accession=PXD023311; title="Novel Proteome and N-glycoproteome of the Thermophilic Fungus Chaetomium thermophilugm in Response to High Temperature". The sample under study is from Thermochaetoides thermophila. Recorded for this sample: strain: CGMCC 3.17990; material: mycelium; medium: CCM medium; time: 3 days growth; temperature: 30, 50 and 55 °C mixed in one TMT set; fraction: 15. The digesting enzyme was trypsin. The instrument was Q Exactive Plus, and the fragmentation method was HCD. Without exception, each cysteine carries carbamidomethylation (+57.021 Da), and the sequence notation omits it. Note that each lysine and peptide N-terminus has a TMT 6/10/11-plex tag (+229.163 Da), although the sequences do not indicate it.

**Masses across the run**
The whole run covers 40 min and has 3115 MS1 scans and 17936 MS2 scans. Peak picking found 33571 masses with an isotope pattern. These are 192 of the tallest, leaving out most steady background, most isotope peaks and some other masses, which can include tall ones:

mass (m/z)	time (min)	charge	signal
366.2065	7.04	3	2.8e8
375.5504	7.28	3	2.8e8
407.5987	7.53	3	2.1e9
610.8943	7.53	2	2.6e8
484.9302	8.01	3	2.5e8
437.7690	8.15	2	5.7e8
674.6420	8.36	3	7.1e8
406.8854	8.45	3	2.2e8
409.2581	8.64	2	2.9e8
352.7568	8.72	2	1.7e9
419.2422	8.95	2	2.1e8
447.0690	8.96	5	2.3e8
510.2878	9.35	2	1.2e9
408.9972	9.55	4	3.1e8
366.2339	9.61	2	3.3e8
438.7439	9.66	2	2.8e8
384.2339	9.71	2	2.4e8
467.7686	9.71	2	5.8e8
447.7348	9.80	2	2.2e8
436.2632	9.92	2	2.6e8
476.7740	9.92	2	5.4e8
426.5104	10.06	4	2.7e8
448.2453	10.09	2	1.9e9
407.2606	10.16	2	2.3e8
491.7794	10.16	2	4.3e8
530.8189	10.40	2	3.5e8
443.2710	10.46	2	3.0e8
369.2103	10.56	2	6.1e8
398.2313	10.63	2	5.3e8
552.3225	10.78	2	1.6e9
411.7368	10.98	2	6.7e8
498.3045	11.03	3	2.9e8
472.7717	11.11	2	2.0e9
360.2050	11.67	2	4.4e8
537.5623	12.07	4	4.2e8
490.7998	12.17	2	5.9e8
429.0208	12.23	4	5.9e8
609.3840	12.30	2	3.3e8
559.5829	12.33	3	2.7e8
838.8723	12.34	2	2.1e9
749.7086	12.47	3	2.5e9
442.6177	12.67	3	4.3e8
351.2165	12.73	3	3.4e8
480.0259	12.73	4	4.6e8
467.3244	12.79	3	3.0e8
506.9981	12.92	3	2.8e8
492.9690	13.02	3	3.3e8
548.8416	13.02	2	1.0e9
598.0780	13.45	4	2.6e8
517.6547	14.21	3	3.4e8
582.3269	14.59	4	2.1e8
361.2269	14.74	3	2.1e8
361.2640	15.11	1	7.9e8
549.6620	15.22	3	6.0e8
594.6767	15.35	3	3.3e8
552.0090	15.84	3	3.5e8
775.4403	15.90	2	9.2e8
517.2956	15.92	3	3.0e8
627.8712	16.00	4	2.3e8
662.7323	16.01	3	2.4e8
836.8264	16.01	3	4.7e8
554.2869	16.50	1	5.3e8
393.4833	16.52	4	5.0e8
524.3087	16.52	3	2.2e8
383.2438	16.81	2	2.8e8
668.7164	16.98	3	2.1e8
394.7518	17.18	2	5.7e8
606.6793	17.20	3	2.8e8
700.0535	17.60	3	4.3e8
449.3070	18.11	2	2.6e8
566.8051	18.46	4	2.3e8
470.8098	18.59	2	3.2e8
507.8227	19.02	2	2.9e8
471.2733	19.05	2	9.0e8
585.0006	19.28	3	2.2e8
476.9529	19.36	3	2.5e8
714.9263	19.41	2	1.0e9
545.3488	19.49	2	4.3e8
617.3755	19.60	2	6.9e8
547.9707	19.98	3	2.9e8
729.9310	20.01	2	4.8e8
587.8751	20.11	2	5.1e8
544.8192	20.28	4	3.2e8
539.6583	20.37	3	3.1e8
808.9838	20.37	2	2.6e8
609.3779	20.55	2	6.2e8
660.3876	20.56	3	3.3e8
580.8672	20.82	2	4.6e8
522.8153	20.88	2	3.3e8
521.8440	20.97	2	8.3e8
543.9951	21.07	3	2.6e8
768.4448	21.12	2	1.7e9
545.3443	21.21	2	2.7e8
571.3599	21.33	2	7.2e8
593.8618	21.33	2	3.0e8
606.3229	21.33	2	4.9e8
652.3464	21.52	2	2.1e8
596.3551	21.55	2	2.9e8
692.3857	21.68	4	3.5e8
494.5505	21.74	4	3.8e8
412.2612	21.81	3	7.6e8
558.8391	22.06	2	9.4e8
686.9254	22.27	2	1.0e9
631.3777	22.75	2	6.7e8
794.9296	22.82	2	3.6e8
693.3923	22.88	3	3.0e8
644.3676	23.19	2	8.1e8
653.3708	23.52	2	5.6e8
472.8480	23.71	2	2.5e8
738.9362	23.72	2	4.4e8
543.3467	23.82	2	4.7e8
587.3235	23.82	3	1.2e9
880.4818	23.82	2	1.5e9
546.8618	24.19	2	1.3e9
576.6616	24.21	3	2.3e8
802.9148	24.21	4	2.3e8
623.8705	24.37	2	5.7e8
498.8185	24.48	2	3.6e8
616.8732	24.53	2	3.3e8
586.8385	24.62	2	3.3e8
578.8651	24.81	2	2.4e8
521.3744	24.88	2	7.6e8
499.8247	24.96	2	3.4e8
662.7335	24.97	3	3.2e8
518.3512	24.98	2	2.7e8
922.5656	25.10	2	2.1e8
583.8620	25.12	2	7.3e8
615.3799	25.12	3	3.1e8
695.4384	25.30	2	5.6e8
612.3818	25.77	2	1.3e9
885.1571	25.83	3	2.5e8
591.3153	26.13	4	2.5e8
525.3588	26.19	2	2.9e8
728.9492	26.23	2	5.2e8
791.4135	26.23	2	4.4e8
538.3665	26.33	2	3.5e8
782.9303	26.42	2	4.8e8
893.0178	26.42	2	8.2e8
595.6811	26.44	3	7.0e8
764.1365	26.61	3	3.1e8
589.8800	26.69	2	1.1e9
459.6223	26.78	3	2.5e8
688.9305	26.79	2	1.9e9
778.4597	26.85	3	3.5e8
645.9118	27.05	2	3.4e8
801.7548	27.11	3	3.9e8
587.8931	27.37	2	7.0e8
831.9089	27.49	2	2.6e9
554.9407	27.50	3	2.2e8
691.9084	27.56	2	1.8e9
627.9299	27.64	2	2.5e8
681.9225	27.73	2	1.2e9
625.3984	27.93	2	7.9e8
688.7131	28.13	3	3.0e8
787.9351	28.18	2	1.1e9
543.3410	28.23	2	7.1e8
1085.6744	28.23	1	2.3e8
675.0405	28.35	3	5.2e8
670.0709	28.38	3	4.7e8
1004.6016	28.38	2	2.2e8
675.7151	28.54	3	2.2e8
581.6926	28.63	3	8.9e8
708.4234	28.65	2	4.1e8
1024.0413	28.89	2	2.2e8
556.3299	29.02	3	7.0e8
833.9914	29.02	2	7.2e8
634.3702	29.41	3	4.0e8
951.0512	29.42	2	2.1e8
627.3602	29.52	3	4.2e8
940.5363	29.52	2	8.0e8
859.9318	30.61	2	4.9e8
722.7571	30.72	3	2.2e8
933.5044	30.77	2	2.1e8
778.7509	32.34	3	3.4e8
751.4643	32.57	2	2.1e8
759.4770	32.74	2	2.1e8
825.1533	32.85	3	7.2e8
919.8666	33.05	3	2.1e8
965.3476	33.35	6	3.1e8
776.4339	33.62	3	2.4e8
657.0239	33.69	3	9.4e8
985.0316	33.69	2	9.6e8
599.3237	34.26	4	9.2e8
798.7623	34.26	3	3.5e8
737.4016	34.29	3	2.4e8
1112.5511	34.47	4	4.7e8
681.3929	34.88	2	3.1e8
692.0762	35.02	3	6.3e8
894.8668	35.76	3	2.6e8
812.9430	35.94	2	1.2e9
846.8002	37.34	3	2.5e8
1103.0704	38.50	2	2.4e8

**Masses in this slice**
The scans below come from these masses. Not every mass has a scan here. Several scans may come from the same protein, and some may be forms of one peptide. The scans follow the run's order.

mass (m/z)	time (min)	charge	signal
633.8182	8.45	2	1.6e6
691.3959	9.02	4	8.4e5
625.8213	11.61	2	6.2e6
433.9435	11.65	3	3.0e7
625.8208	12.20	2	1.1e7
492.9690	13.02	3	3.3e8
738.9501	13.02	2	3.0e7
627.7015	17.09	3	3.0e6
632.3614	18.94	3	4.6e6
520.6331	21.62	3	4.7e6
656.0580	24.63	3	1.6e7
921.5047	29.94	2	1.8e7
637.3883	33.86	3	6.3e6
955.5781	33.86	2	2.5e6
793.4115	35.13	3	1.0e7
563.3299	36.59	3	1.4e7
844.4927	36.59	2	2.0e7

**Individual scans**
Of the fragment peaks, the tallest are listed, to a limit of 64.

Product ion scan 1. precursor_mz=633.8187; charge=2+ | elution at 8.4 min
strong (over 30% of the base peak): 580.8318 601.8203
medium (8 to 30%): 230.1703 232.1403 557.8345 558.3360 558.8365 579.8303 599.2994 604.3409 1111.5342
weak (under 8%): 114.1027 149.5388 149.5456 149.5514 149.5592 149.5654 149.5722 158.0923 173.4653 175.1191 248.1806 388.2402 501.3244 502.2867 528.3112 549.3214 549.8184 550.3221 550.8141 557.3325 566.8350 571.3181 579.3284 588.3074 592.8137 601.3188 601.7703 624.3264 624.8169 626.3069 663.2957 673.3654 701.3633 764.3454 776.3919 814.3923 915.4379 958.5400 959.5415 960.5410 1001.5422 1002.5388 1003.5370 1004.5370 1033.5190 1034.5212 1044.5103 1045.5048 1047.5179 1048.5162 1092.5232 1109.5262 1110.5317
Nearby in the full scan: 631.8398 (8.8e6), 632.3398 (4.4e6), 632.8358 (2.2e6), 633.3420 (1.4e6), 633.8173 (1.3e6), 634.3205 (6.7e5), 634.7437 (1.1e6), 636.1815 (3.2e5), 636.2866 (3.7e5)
Rank 1: GGM[+15.9949]GN[+0.9840]TNTLR
Confidence: low, 45%
What each peak is: 175.1191: y1 | 604.3409: y5 | 776.3919: y7 | 663.2957: b5 | 764.3454: b6 | 1092.5232: b9 | 158.0923: y1-NH3 | 701.3633: y6-H2O | 599.2994: b5-CH4SO | 814.3923: b7-CH4SO | 915.4379: b8-CH4SO | 601.8203: precursor-CH4SO 2+ | 624.8169: precursor-H2O 2+ | 230.1703: intact tag

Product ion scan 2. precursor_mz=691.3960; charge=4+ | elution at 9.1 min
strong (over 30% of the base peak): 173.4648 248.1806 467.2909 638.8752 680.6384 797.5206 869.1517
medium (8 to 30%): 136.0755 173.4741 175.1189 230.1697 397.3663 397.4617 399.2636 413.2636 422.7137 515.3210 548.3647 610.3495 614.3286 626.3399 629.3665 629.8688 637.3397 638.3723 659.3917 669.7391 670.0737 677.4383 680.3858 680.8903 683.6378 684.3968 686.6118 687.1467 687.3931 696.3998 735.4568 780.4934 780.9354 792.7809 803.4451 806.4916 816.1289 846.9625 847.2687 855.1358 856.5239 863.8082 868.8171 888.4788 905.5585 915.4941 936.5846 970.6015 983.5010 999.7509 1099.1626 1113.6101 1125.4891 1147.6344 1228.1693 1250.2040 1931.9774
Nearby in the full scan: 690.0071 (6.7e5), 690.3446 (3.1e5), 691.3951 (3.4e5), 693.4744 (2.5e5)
Rank 1: SASTKPTATSASGSTTAPAKPR
Confidence: high, 90%
What each peak is: 175.1189: y1 | 797.5206: y5 | 399.2636: y5 2+ | 780.9354: y14 2+ | 915.4941: y17 2+ | 816.1289: y21 3+ | 467.2909: b5 2+ | 803.4451: b13 2+ | 846.9625: b14 2+ | 780.4934: y5-NH3 | 687.3931: b10-NH3 2+ | 888.4788: b15-H2O 2+ | 687.1467: precursor-NH3 4+ | 230.1697: intact tag

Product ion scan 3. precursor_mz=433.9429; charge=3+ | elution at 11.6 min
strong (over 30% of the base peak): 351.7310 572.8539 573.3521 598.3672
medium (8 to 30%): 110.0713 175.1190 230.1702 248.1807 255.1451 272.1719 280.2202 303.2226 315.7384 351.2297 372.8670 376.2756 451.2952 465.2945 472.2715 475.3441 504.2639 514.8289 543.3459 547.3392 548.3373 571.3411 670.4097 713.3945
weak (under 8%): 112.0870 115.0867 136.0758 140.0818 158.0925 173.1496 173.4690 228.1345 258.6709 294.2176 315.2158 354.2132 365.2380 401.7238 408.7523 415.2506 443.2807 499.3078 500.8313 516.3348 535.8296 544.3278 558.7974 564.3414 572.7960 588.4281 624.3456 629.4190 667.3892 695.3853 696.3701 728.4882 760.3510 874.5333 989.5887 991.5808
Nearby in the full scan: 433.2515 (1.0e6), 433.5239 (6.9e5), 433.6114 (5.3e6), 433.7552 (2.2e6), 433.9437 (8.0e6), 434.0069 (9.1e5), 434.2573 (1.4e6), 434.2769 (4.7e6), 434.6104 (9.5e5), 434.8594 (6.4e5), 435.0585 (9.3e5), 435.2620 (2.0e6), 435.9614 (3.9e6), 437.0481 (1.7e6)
Rank 1: KN[+0.9840]GGIVPR
Confidence: very high, 99%
What each peak is: 175.1190: y1 | 272.1719: y2 | 598.3672: y6 | 713.3945: y7 | 294.2176: b1 2+ | 351.7310: b2 2+ | 408.7523: b4 2+ | 465.2945: b5 2+ | 514.8289: b6 2+ | 158.0925: y1-NH3 | 255.1451: y2-NH3 | 354.2132: y3-NH3 | 696.3701: y7-NH3 | 228.1345: int(GGI) | 112.0870: imm(R-NH3) | 230.1702: intact tag

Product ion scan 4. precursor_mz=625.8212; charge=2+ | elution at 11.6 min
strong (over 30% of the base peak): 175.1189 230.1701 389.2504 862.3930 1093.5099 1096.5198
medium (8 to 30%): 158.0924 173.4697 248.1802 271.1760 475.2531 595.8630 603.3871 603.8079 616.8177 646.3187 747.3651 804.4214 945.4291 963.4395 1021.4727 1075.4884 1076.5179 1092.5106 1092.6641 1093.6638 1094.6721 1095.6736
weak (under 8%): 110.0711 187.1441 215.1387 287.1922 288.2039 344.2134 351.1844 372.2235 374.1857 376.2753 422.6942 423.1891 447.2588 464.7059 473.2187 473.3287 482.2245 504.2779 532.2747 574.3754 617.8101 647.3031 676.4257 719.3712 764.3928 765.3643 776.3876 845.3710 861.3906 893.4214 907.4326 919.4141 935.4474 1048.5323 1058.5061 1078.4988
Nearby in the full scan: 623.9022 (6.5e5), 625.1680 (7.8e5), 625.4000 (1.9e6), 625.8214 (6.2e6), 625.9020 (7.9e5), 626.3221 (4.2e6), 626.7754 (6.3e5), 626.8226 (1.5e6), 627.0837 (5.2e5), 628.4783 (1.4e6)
Rank 1: GGMGNTN[+0.9840]TLR
Confidence: very high, 99%
What each peak is: 175.1189: y1 | 288.2039: y2 | 389.2504: y3 | 504.2779: y4 | 719.3712: y6 | 776.3876: y7 | 907.4326: y8 | 287.1922: b1 | 344.2134: b2 | 475.2531: b3 | 532.2747: b4 | 646.3187: b5 | 747.3651: b6 | 862.3930: b7 | 963.4395: b8 | 1076.5179: b9 | 158.0924: y1-NH3 | 271.1760: y2-NH3 | 372.2235: y3-NH3 | 351.1844: y6-H2O 2+ | 845.3710: b7-NH3 | 945.4291: b8-H2O | 1058.5061: b9-H2O | 447.2588: a3 | 935.4474: a8 | 1048.5323: a9 | 616.8177: precursor-H2O 2+ | 187.1441: int(TL-CO) | 215.1387: int(TL) | 230.1701: intact tag

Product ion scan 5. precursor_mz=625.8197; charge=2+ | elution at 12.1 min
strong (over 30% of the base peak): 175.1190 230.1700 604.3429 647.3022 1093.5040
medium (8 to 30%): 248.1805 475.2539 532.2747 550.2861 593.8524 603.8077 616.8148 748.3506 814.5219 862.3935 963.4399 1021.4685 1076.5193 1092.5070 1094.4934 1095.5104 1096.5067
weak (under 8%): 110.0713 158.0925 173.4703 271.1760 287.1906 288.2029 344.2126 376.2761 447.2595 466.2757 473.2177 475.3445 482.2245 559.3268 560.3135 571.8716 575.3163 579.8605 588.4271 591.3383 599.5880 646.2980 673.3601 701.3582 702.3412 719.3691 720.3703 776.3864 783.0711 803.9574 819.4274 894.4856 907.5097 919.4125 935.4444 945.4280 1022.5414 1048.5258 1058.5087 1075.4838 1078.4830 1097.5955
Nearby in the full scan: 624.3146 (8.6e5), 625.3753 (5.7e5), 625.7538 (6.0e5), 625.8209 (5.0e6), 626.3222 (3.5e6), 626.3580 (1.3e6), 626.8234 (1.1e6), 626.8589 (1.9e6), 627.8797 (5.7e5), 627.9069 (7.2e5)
Same precursor as scan 4. A modification may sit on another residue here, which would move the fragments between the two sites. The peaks in common include that scan's b4, b7, b8, b9, y1, y2, y6 and y7.
Rank 1: GGMGN[+0.9840]TNTLR
Confidence: very high, 99%
What each peak is: 175.1190: y1 | 288.2029: y2 | 604.3429: y5 | 719.3691: y6 | 776.3864: y7 | 287.1906: b1 | 344.2126: b2 | 475.2539: b3 | 532.2747: b4 | 647.3022: b5 | 748.3506: b6 | 862.3935: b7 | 963.4399: b8 | 1076.5193: b9 | 158.0925: y1-NH3 | 271.1760: y2-NH3 | 701.3582: y6-H2O | 702.3412: y6-NH3 | 945.4280: b8-H2O | 1058.5087: b9-H2O | 447.2595: a3 | 935.4444: a8 | 1048.5258: a9 | 616.8148: precursor-H2O 2+ | 230.1700: intact tag

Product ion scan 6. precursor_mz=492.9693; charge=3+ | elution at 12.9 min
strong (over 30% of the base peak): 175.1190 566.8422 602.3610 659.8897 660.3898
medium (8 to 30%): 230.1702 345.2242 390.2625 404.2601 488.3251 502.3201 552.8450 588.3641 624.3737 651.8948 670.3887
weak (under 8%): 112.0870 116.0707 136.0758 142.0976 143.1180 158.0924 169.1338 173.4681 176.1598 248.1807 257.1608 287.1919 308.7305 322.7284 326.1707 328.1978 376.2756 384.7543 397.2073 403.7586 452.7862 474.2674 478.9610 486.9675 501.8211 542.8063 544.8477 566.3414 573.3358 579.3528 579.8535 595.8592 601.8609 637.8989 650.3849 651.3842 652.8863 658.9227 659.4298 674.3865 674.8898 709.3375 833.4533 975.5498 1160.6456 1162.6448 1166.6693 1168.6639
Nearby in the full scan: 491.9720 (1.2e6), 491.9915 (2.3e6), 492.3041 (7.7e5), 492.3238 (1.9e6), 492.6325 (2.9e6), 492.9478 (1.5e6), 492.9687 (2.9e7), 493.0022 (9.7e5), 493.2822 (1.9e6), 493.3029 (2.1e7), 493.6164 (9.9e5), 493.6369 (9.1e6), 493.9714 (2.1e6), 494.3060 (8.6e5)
Rank 1: GKYPVEAVR
Confidence: very high, 99%
What each peak is: 175.1190: y1 | 345.2242: y3 | 474.2674: y4 | 573.3358: y5 | 670.3887: y6 | 833.4533: y7 | 595.8592: y8 2+ | 287.1919: b1 | 322.7284: b2 2+ | 404.2601: b3 2+ | 452.7862: b4 2+ | 502.3201: b5 2+ | 566.8422: b6 2+ | 602.3610: b7 2+ | 651.8948: b8 2+ | 158.0924: y1-NH3 | 257.1608: y2-NH3 | 328.1978: y3-NH3 | 486.9675: precursor-H2O 3+ | 326.1707: int(PVE) | 397.2073: int(PVEA) | 112.0870: imm(R-NH3) | 136.0758: imm(Y) | 230.1702: intact tag

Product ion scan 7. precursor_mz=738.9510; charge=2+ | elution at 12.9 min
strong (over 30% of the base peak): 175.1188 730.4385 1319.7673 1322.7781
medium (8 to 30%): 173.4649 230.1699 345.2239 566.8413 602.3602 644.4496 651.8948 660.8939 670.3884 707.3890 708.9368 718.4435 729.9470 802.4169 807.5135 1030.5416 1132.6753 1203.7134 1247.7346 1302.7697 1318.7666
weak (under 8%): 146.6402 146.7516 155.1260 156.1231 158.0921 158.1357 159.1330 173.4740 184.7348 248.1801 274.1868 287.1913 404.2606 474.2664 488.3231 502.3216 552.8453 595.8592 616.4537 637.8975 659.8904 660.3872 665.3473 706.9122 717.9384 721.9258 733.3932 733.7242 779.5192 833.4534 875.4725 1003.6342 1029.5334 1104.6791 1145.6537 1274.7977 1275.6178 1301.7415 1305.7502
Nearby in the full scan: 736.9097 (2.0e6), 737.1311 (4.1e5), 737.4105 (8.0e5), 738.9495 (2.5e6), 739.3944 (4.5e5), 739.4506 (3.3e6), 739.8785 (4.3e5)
The same neutral mass as scan 6, in a different charge state and at about the same time. Shared peaks include that scan's b7 2+, b8 2+, y1, y3, y4, y6, y7 and y8 2+.
Rank 1: GKYPVEAVR
Confidence: very high, 99%
What each peak is: 175.1188: y1 | 274.1868: y2 | 345.2239: y3 | 474.2664: y4 | 670.3884: y6 | 833.4534: y7 | 595.8592: y8 2+ | 287.1913: b1 | 644.4496: b2 | 807.5135: b3 | 1003.6342: b5 | 502.3216: b5 2+ | 1132.6753: b6 | 566.8413: b6 2+ | 1203.7134: b7 | 602.3602: b7 2+ | 651.8948: b8 2+ | 158.0921: y1-NH3 | 616.4537: a2 | 779.5192: a3 | 1104.6791: a6 | 729.9470: precursor-H2O 2+ | 730.4385: precursor-NH3 2+ | 230.1699: intact tag

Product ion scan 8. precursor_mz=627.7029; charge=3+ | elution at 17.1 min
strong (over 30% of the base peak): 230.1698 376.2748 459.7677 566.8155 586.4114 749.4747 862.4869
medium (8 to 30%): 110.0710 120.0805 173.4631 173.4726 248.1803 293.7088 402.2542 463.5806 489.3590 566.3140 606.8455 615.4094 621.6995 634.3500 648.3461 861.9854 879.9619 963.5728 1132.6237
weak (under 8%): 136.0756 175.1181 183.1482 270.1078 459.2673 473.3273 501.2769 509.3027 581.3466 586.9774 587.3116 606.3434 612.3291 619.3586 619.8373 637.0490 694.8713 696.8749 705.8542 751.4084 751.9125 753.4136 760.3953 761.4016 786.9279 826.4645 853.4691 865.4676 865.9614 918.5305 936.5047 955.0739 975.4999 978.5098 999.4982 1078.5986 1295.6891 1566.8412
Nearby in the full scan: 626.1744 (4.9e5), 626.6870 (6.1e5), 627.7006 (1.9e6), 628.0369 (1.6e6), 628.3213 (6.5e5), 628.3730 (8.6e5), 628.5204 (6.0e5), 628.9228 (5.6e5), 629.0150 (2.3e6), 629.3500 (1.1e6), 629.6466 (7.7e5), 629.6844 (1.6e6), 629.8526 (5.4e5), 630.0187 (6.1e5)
Rank 1: TKDDVDYPIK
Confidence: very high, 99%
What each peak is: 376.2748: y1 | 489.3590: y2 | 586.4114: y3 | 293.7088: y3 2+ | 749.4747: y4 | 963.5728: y6 | 1078.5986: y7 | 402.2542: b3 2+ | 918.5305: b4 | 459.7677: b4 2+ | 509.3027: b5 2+ | 1132.6237: b6 | 566.8155: b6 2+ | 1295.6891: b7 | 648.3461: b7 2+ | 696.8749: b8 2+ | 753.4136: b9 2+ | 621.6995: precursor-H2O 3+ | 136.0756: imm(Y) | 230.1698: intact tag

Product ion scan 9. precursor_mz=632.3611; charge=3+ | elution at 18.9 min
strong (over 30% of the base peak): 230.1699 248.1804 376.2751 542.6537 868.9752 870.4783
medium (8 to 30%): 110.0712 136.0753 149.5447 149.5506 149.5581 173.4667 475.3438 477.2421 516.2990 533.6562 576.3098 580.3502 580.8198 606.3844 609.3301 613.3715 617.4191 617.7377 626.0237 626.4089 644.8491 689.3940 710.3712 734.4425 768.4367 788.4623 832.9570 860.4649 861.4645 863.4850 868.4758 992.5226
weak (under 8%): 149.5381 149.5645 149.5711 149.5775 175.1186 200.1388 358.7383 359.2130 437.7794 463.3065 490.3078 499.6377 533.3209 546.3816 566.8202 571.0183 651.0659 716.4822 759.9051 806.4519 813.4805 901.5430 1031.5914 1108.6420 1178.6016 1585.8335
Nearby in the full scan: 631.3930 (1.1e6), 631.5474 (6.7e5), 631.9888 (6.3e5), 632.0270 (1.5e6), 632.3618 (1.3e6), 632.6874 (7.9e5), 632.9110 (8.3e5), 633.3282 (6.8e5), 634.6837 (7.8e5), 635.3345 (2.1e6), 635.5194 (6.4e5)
Rank 1: EKWEEGAMVK via the M+1 peak
Confidence: very high, 99%
What each peak is: 376.2751: y1 | 475.3438: y2 | 606.3844: y3 | 734.4425: y5 | 863.4850: y6 | 992.5226: y7 | 1178.6016: y8 | 768.4367: y9 2+ | 359.2130: b1 | 358.7383: b2 2+ | 1031.5914: b4 | 516.2990: b4 2+ | 580.8198: b5 2+ | 609.3301: b6 2+ | 644.8491: b7 2+ | 710.3712: b8 2+ | 759.9051: b9 2+ | 626.0237: precursor-H2O 3+ | 230.1699: intact tag

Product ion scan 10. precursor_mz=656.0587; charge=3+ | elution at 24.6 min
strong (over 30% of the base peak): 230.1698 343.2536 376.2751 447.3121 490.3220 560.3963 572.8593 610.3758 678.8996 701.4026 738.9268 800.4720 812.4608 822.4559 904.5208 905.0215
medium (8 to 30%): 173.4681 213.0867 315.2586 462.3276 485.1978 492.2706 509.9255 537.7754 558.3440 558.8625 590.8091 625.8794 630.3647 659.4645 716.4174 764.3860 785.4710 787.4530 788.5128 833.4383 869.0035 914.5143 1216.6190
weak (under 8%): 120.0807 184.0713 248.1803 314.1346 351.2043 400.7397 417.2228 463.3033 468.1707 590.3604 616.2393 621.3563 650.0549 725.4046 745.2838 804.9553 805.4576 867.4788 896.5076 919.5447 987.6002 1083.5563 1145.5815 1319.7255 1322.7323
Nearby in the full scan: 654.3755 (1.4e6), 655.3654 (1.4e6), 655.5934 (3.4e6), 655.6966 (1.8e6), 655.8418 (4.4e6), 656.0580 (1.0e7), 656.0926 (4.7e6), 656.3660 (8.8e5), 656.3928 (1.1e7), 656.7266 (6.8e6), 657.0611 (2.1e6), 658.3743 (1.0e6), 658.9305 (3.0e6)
Rank 1: LFPEAKPDFSK
Confidence: very high, 99%
What each peak is: 376.2751: y1 | 463.3033: y2 | 610.3758: y3 | 725.4046: y4 | 822.4559: y5 | 590.3604: y6 2+ | 625.8794: y7 2+ | 738.9268: y9 2+ | 812.4608: y10 2+ | 343.2536: b1 | 490.3220: b2 | 716.4174: b4 | 787.4530: b5 | 572.8593: b6 2+ | 678.8996: b8 2+ | 315.2586: a1 | 462.3276: a2 | 650.0549: precursor-H2O 3+ | 213.0867: int(PD) | 558.3440: int(EAK) | 867.4788: int(PEAKPD) | 120.0807: imm(F) | 230.1698: intact tag

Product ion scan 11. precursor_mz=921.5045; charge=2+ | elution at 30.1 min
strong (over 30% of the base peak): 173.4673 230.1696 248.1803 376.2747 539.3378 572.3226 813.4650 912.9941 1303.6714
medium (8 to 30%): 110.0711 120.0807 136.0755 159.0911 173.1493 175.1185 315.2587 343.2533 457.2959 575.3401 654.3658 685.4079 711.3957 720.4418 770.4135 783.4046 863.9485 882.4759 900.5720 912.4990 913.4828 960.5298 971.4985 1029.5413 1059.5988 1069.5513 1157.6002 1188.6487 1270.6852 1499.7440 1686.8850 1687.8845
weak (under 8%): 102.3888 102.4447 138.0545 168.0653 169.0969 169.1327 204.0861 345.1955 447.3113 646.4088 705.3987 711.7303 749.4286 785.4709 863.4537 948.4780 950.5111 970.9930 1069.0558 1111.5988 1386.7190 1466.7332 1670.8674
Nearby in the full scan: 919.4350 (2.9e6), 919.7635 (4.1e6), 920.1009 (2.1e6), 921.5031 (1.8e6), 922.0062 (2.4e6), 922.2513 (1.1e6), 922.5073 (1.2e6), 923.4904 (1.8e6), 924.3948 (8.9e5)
Rank 1: LNDIQFVEDYK
Confidence: very high, 99%
What each peak is: 376.2747: y1 | 539.3378: y2 | 654.3658: y3 | 783.4046: y4 | 882.4759: y5 | 1029.5413: y6 | 1157.6002: y7 | 1270.6852: y8 | 1499.7440: y10 | 343.2533: b1 | 457.2959: b2 | 572.3226: b3 | 685.4079: b4 | 813.4650: b5 | 960.5298: b6 | 1059.5988: b7 | 1188.6487: b8 | 1303.6714: b9 | 1466.7332: b10 | 315.2587: a1 | 785.4709: a5 | 912.4990: precursor-H2O 2+ | 912.9941: precursor-NH3 2+ | 120.0807: imm(F) | 136.0755: imm(Y) | 230.1696: intact tag

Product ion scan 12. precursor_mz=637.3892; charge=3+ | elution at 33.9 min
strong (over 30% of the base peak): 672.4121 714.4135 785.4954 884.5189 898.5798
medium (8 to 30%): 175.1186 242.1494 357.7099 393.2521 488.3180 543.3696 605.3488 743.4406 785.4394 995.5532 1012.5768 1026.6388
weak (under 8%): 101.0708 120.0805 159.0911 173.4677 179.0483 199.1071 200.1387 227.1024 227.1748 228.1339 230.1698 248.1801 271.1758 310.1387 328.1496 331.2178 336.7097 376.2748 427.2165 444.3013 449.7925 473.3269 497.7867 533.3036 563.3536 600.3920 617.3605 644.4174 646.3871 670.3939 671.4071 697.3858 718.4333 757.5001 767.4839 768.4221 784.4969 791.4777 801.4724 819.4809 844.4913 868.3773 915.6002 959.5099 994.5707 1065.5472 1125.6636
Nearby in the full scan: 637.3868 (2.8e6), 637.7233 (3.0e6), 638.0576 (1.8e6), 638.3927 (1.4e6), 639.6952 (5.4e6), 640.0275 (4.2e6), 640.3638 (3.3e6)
Rank 1: TIVEILQVAPETVIR
Confidence: very high, 99%
What each peak is: 175.1186: y1 | 488.3180: y4 | 617.3605: y5 | 714.4135: y6 | 357.7099: y6 2+ | 884.5189: y8 | 1012.5768: y9 | 1125.6636: y10 | 331.2178: b1 | 444.3013: b2 | 543.3696: b3 | 672.4121: b4 | 785.4954: b5 | 898.5798: b6 | 1026.6388: b7 | 271.1758: y2-NH3 | 697.3858: y6-NH3 | 768.4221: y7-NH3 | 994.5707: y9-H2O | 995.5532: y9-NH3 | 497.7867: y9-H2O 2+ | 767.4839: b5-H2O | 644.4174: a4 | 757.5001: a5 | 199.1071: int(PE-CO) | 200.1387: int(QV-CO) | 227.1024: int(PE) | 227.1748: int(IL) | 228.1339: int(QV) | 242.1494: int(LQ) | 310.1387: int(PET-H2O) | 328.1496: int(PET) | 427.2165: int(PETV) | 101.0708: imm(Q) | 230.1698: intact tag
Likely co-fragmented peptide: FVEITMDTPLSALSR (3+), giving 533.3036: y5 | 605.3488: b3 | 646.3871: y6 | 718.4333: b4 | 743.4406: y7 | 819.4809: b5 | 844.4913: y8 | 959.5099: y9 | 1065.5472: b7

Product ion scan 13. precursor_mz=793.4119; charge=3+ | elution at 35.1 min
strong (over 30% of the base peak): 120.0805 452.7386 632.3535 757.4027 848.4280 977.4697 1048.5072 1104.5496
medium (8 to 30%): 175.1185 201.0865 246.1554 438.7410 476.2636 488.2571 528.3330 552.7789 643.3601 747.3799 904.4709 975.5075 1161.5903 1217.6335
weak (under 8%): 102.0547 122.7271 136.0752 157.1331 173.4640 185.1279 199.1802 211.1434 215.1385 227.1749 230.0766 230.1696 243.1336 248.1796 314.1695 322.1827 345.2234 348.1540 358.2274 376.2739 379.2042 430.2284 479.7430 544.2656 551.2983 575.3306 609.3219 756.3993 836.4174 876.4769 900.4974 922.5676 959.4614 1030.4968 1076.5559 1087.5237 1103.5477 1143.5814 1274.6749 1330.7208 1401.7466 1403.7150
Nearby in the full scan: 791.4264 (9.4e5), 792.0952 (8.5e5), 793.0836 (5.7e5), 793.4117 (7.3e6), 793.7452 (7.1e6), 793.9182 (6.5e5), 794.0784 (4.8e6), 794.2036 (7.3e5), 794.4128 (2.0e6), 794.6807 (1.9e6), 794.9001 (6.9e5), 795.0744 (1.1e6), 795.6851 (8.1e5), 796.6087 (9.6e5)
Rank 1: QGLN[+0.9840]NFAEILAETDGVMVAR
Confidence: very high, 98%
What each peak is: 175.1185: y1 | 246.1554: y2 | 345.2234: y3 | 476.2636: y4 | 575.3306: y5 | 632.3535: y6 | 747.3799: y7 | 848.4280: y8 | 977.4697: y9 | 1048.5072: y10 | 1161.5903: y11 | 1274.6749: y12 | 1403.7150: y13 | 358.2274: b1 | 528.3330: b3 | 643.3601: b4 | 757.4027: b5 | 904.4709: b6 | 975.5075: b7 | 1104.5496: b8 | 1217.6335: b9 | 1330.7208: b10 | 1401.7466: b11 | 959.4614: y9-H2O | 1030.4968: y10-H2O | 1143.5814: y11-H2O | 1087.5237: b8-NH3 | 876.4769: a6 | 1076.5559: a8 | 157.1331: int(LA-CO) | 185.1279: int(LA) | 199.1802: int(IL-CO) | 201.0865: int(AE) | 215.1385: int(EI-CO) | 227.1749: int(IL) | 230.0766: int(N[+0.9840]N) | 243.1336: int(EI) | 314.1695: int(AEI) | 348.1540: int(FAE) | 102.0547: imm(E) | 120.0805: imm(F) | 230.1696: intact tag

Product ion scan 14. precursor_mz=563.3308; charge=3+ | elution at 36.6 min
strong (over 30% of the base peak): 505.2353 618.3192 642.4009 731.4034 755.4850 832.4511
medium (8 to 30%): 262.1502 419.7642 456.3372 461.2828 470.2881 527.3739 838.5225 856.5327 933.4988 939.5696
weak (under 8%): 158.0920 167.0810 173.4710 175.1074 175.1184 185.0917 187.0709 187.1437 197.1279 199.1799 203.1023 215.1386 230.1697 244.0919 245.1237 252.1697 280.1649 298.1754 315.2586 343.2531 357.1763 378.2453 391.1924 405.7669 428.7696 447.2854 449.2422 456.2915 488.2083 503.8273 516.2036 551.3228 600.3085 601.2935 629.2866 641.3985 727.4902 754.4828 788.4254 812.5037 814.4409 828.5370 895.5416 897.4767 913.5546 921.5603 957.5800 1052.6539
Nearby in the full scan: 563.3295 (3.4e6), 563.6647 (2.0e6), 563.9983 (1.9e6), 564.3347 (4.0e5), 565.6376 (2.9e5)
Rank 1: IIADLTTLINESR
Confidence: very high, 99%
What each peak is: 175.1184: y1 | 262.1502: y2 | 391.1924: y3 | 505.2353: y4 | 618.3192: y5 | 731.4034: y6 | 832.4511: y7 | 933.4988: y8 | 343.2531: b1 | 456.3372: b2 | 527.3739: b3 | 642.4009: b4 | 755.4850: b5 | 856.5327: b6 | 957.5800: b7 | 158.0920: y1-NH3 | 245.1237: y2-NH3 | 488.2083: y4-NH3 | 600.3085: y5-H2O | 601.2935: y5-NH3 | 814.4409: y7-H2O | 838.5225: b6-H2O | 939.5696: b7-H2O | 1052.6539: b8-H2O | 315.2586: a1 | 727.4902: a5 | 828.5370: a6 | 175.1074: int(TT-CO) | 185.0917: int(TT-H2O) | 187.0709: int(AD) | 187.1437: int(LT-CO) | 197.1279: int(LT-H2O) | 203.1023: int(TT) | 215.1386: int(LT) | 244.0919: int(NE) | 357.1763: int(INE) | 230.1697: intact tag

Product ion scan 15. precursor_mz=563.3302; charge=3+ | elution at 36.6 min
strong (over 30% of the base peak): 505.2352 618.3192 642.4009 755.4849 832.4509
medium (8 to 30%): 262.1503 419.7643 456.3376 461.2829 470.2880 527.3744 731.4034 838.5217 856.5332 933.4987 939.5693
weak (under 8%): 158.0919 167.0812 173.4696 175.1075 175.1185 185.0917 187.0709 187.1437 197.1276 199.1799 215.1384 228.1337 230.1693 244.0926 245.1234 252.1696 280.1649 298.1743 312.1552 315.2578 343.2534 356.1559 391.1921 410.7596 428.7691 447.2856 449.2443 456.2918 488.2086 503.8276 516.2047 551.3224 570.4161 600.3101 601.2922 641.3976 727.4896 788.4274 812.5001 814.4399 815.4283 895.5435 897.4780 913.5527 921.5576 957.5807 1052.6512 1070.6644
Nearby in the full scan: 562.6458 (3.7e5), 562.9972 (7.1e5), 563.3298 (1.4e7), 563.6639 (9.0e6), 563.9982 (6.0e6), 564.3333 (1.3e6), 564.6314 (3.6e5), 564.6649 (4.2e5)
Same precursor as scan 14 and at about the same time. Shared peaks include that scan's y1, y2, y3, y4, y5, y6, y7 and y8.
Rank 1: IIADLTTLINESR
Confidence: very high, 99%
What each peak is: 175.1185: y1 | 262.1503: y2 | 391.1921: y3 | 505.2352: y4 | 618.3192: y5 | 731.4034: y6 | 832.4509: y7 | 933.4987: y8 | 449.2443: y12 3+ | 343.2534: b1 | 456.3376: b2 | 527.3744: b3 | 642.4009: b4 | 755.4849: b5 | 856.5332: b6 | 957.5807: b7 | 1070.6644: b8 | 158.0919: y1-NH3 | 245.1234: y2-NH3 | 488.2086: y4-NH3 | 600.3101: y5-H2O | 601.2922: y5-NH3 | 814.4399: y7-H2O | 815.4283: y7-NH3 | 838.5217: b6-H2O | 939.5693: b7-H2O | 1052.6512: b8-H2O | 315.2578: a1 | 727.4896: a5 | 187.0709: int(AD) | 187.1437: int(LT-CO) | 197.1276: int(LT-H2O) | 215.1384: int(LT) | 228.1337: int(IN) | 244.0926: int(NE) | 230.1693: intact tag

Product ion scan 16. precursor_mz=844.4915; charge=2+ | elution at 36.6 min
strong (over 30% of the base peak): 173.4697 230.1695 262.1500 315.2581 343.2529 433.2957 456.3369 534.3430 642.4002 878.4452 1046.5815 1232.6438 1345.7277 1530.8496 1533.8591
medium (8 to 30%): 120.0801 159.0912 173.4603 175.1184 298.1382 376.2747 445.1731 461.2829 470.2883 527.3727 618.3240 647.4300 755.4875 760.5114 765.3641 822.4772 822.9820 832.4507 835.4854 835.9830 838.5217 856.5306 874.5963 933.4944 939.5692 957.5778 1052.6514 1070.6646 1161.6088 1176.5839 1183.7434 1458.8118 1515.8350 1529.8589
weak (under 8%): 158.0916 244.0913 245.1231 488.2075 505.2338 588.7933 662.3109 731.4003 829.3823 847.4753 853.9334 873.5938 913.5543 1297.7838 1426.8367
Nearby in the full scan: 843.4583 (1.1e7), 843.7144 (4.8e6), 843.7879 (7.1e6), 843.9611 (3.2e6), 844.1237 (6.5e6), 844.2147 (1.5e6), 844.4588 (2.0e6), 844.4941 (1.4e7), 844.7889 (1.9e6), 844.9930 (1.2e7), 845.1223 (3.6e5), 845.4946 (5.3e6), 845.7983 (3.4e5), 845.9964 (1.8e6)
Same neutral mass as scan 15, in a different charge state and at about the same time. The peaks in common include that scan's b8, y1, y2, y4, y5, y6, y7 and y8.
Rank 1: IIADLTTLINESR
Confidence: very high, 99%
What each peak is: 175.1184: y1 | 262.1500: y2 | 505.2338: y4 | 618.3240: y5 | 731.4003: y6 | 832.4507: y7 | 933.4944: y8 | 1046.5815: y9 | 1161.6088: y10 | 1232.6438: y11 | 1345.7277: y12 | 343.2529: b1 | 456.3369: b2 | 527.3727: b3 | 642.4002: b4 | 755.4875: b5 | 856.5306: b6 | 957.5778: b7 | 1070.6646: b8 | 1183.7434: b9 | 1297.7838: b10 | 1426.8367: b11 | 158.0916: y1-NH3 | 245.1231: y2-NH3 | 488.2075: y4-NH3 | 838.5217: b6-H2O | 939.5692: b7-H2O | 1052.6514: b8-H2O | 315.2581: a1 | 835.4854: precursor-H2O 2+ | 835.9830: precursor-NH3 2+ | 244.0913: int(NE) | 230.1695: intact tag

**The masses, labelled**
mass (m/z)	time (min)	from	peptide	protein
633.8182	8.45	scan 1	GGM[+15.9949]GN[+0.9840]TNTLR (only a guess)	Pyruvate kinase (G0S2N6), if the peptide is right
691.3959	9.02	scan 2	SASTKPTATSASGSTTAPAKPR	C3H1-type domain-containing protein (G0SE68)
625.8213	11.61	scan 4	GGMGNTN[+0.9840]TLR	Pyruvate kinase (G0S2N6)
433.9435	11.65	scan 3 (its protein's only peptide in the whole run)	KN[+0.9840]GGIVPR	Secreted protein (G0SFS7) (rests on one peptide)
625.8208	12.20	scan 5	GGMGN[+0.9840]TNTLR	Pyruvate kinase (G0S2N6)
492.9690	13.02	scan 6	GKYPVEAVR	Pyruvate kinase (G0S2N6)
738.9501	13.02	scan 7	GKYPVEAVR	Pyruvate kinase (G0S2N6)
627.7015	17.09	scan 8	TKDDVDYPIK	Pyruvate kinase (G0S2N6)
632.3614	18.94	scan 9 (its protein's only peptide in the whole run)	EKWEEGAMVK via the M+1 peak	Endodeoxyribonuclease-like protein (G0RYK9) (rests on one peptide)
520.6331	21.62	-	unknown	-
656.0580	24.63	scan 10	LFPEAKPDFSK	Pyruvate kinase (G0S2N6)
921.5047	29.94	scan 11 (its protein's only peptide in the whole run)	LNDIQFVEDYK	Isoamyl alcohol oxidase-like protein (G0SEM1) (rests on one peptide)
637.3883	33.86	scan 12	TIVEILQVAPETVIR	C3H1-type domain-containing protein (G0SE68)
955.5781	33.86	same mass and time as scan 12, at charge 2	TIVEILQVAPETVIR	C3H1-type domain-containing protein (G0SE68)
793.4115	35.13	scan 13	QGLN[+0.9840]NFAEILAETDGVMVAR	Pyruvate kinase (G0S2N6)
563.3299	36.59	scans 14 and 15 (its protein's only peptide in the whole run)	IIADLTTLINESR	Endodeoxyribonuclease-like protein (G0RYK9) (rests on one peptide)
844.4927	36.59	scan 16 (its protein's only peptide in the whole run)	IIADLTTLINESR	Endodeoxyribonuclease-like protein (G0RYK9) (rests on one peptide)

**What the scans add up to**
- Scans 2 and 12: 2 peptides of C3H1-type domain-containing protein (CTHT_0062660, G0SE68, Chaetomium thermophilum). These scans cover residues 667-681 and 889-910 of its 1604 residues.
- Scans 4, 5, 6, 7, 8, 10 and 13: 5 peptides of Pyruvate kinase (CTHT_0017880, G0S2N6, Chaetomium thermophilum). These scans cover residues 108-117, 258-277, 351-359, 456-466 and 504-513 of its 528 residues. Scan 1 may belong here too.
- Scans 9, 14, 15 and 16: 2 peptides of Endodeoxyribonuclease-like protein (CTHT_0007060, G0RYK9, Chaetomium thermophilum). These scans cover residues 154-166 and 361-370 of its 412 residues.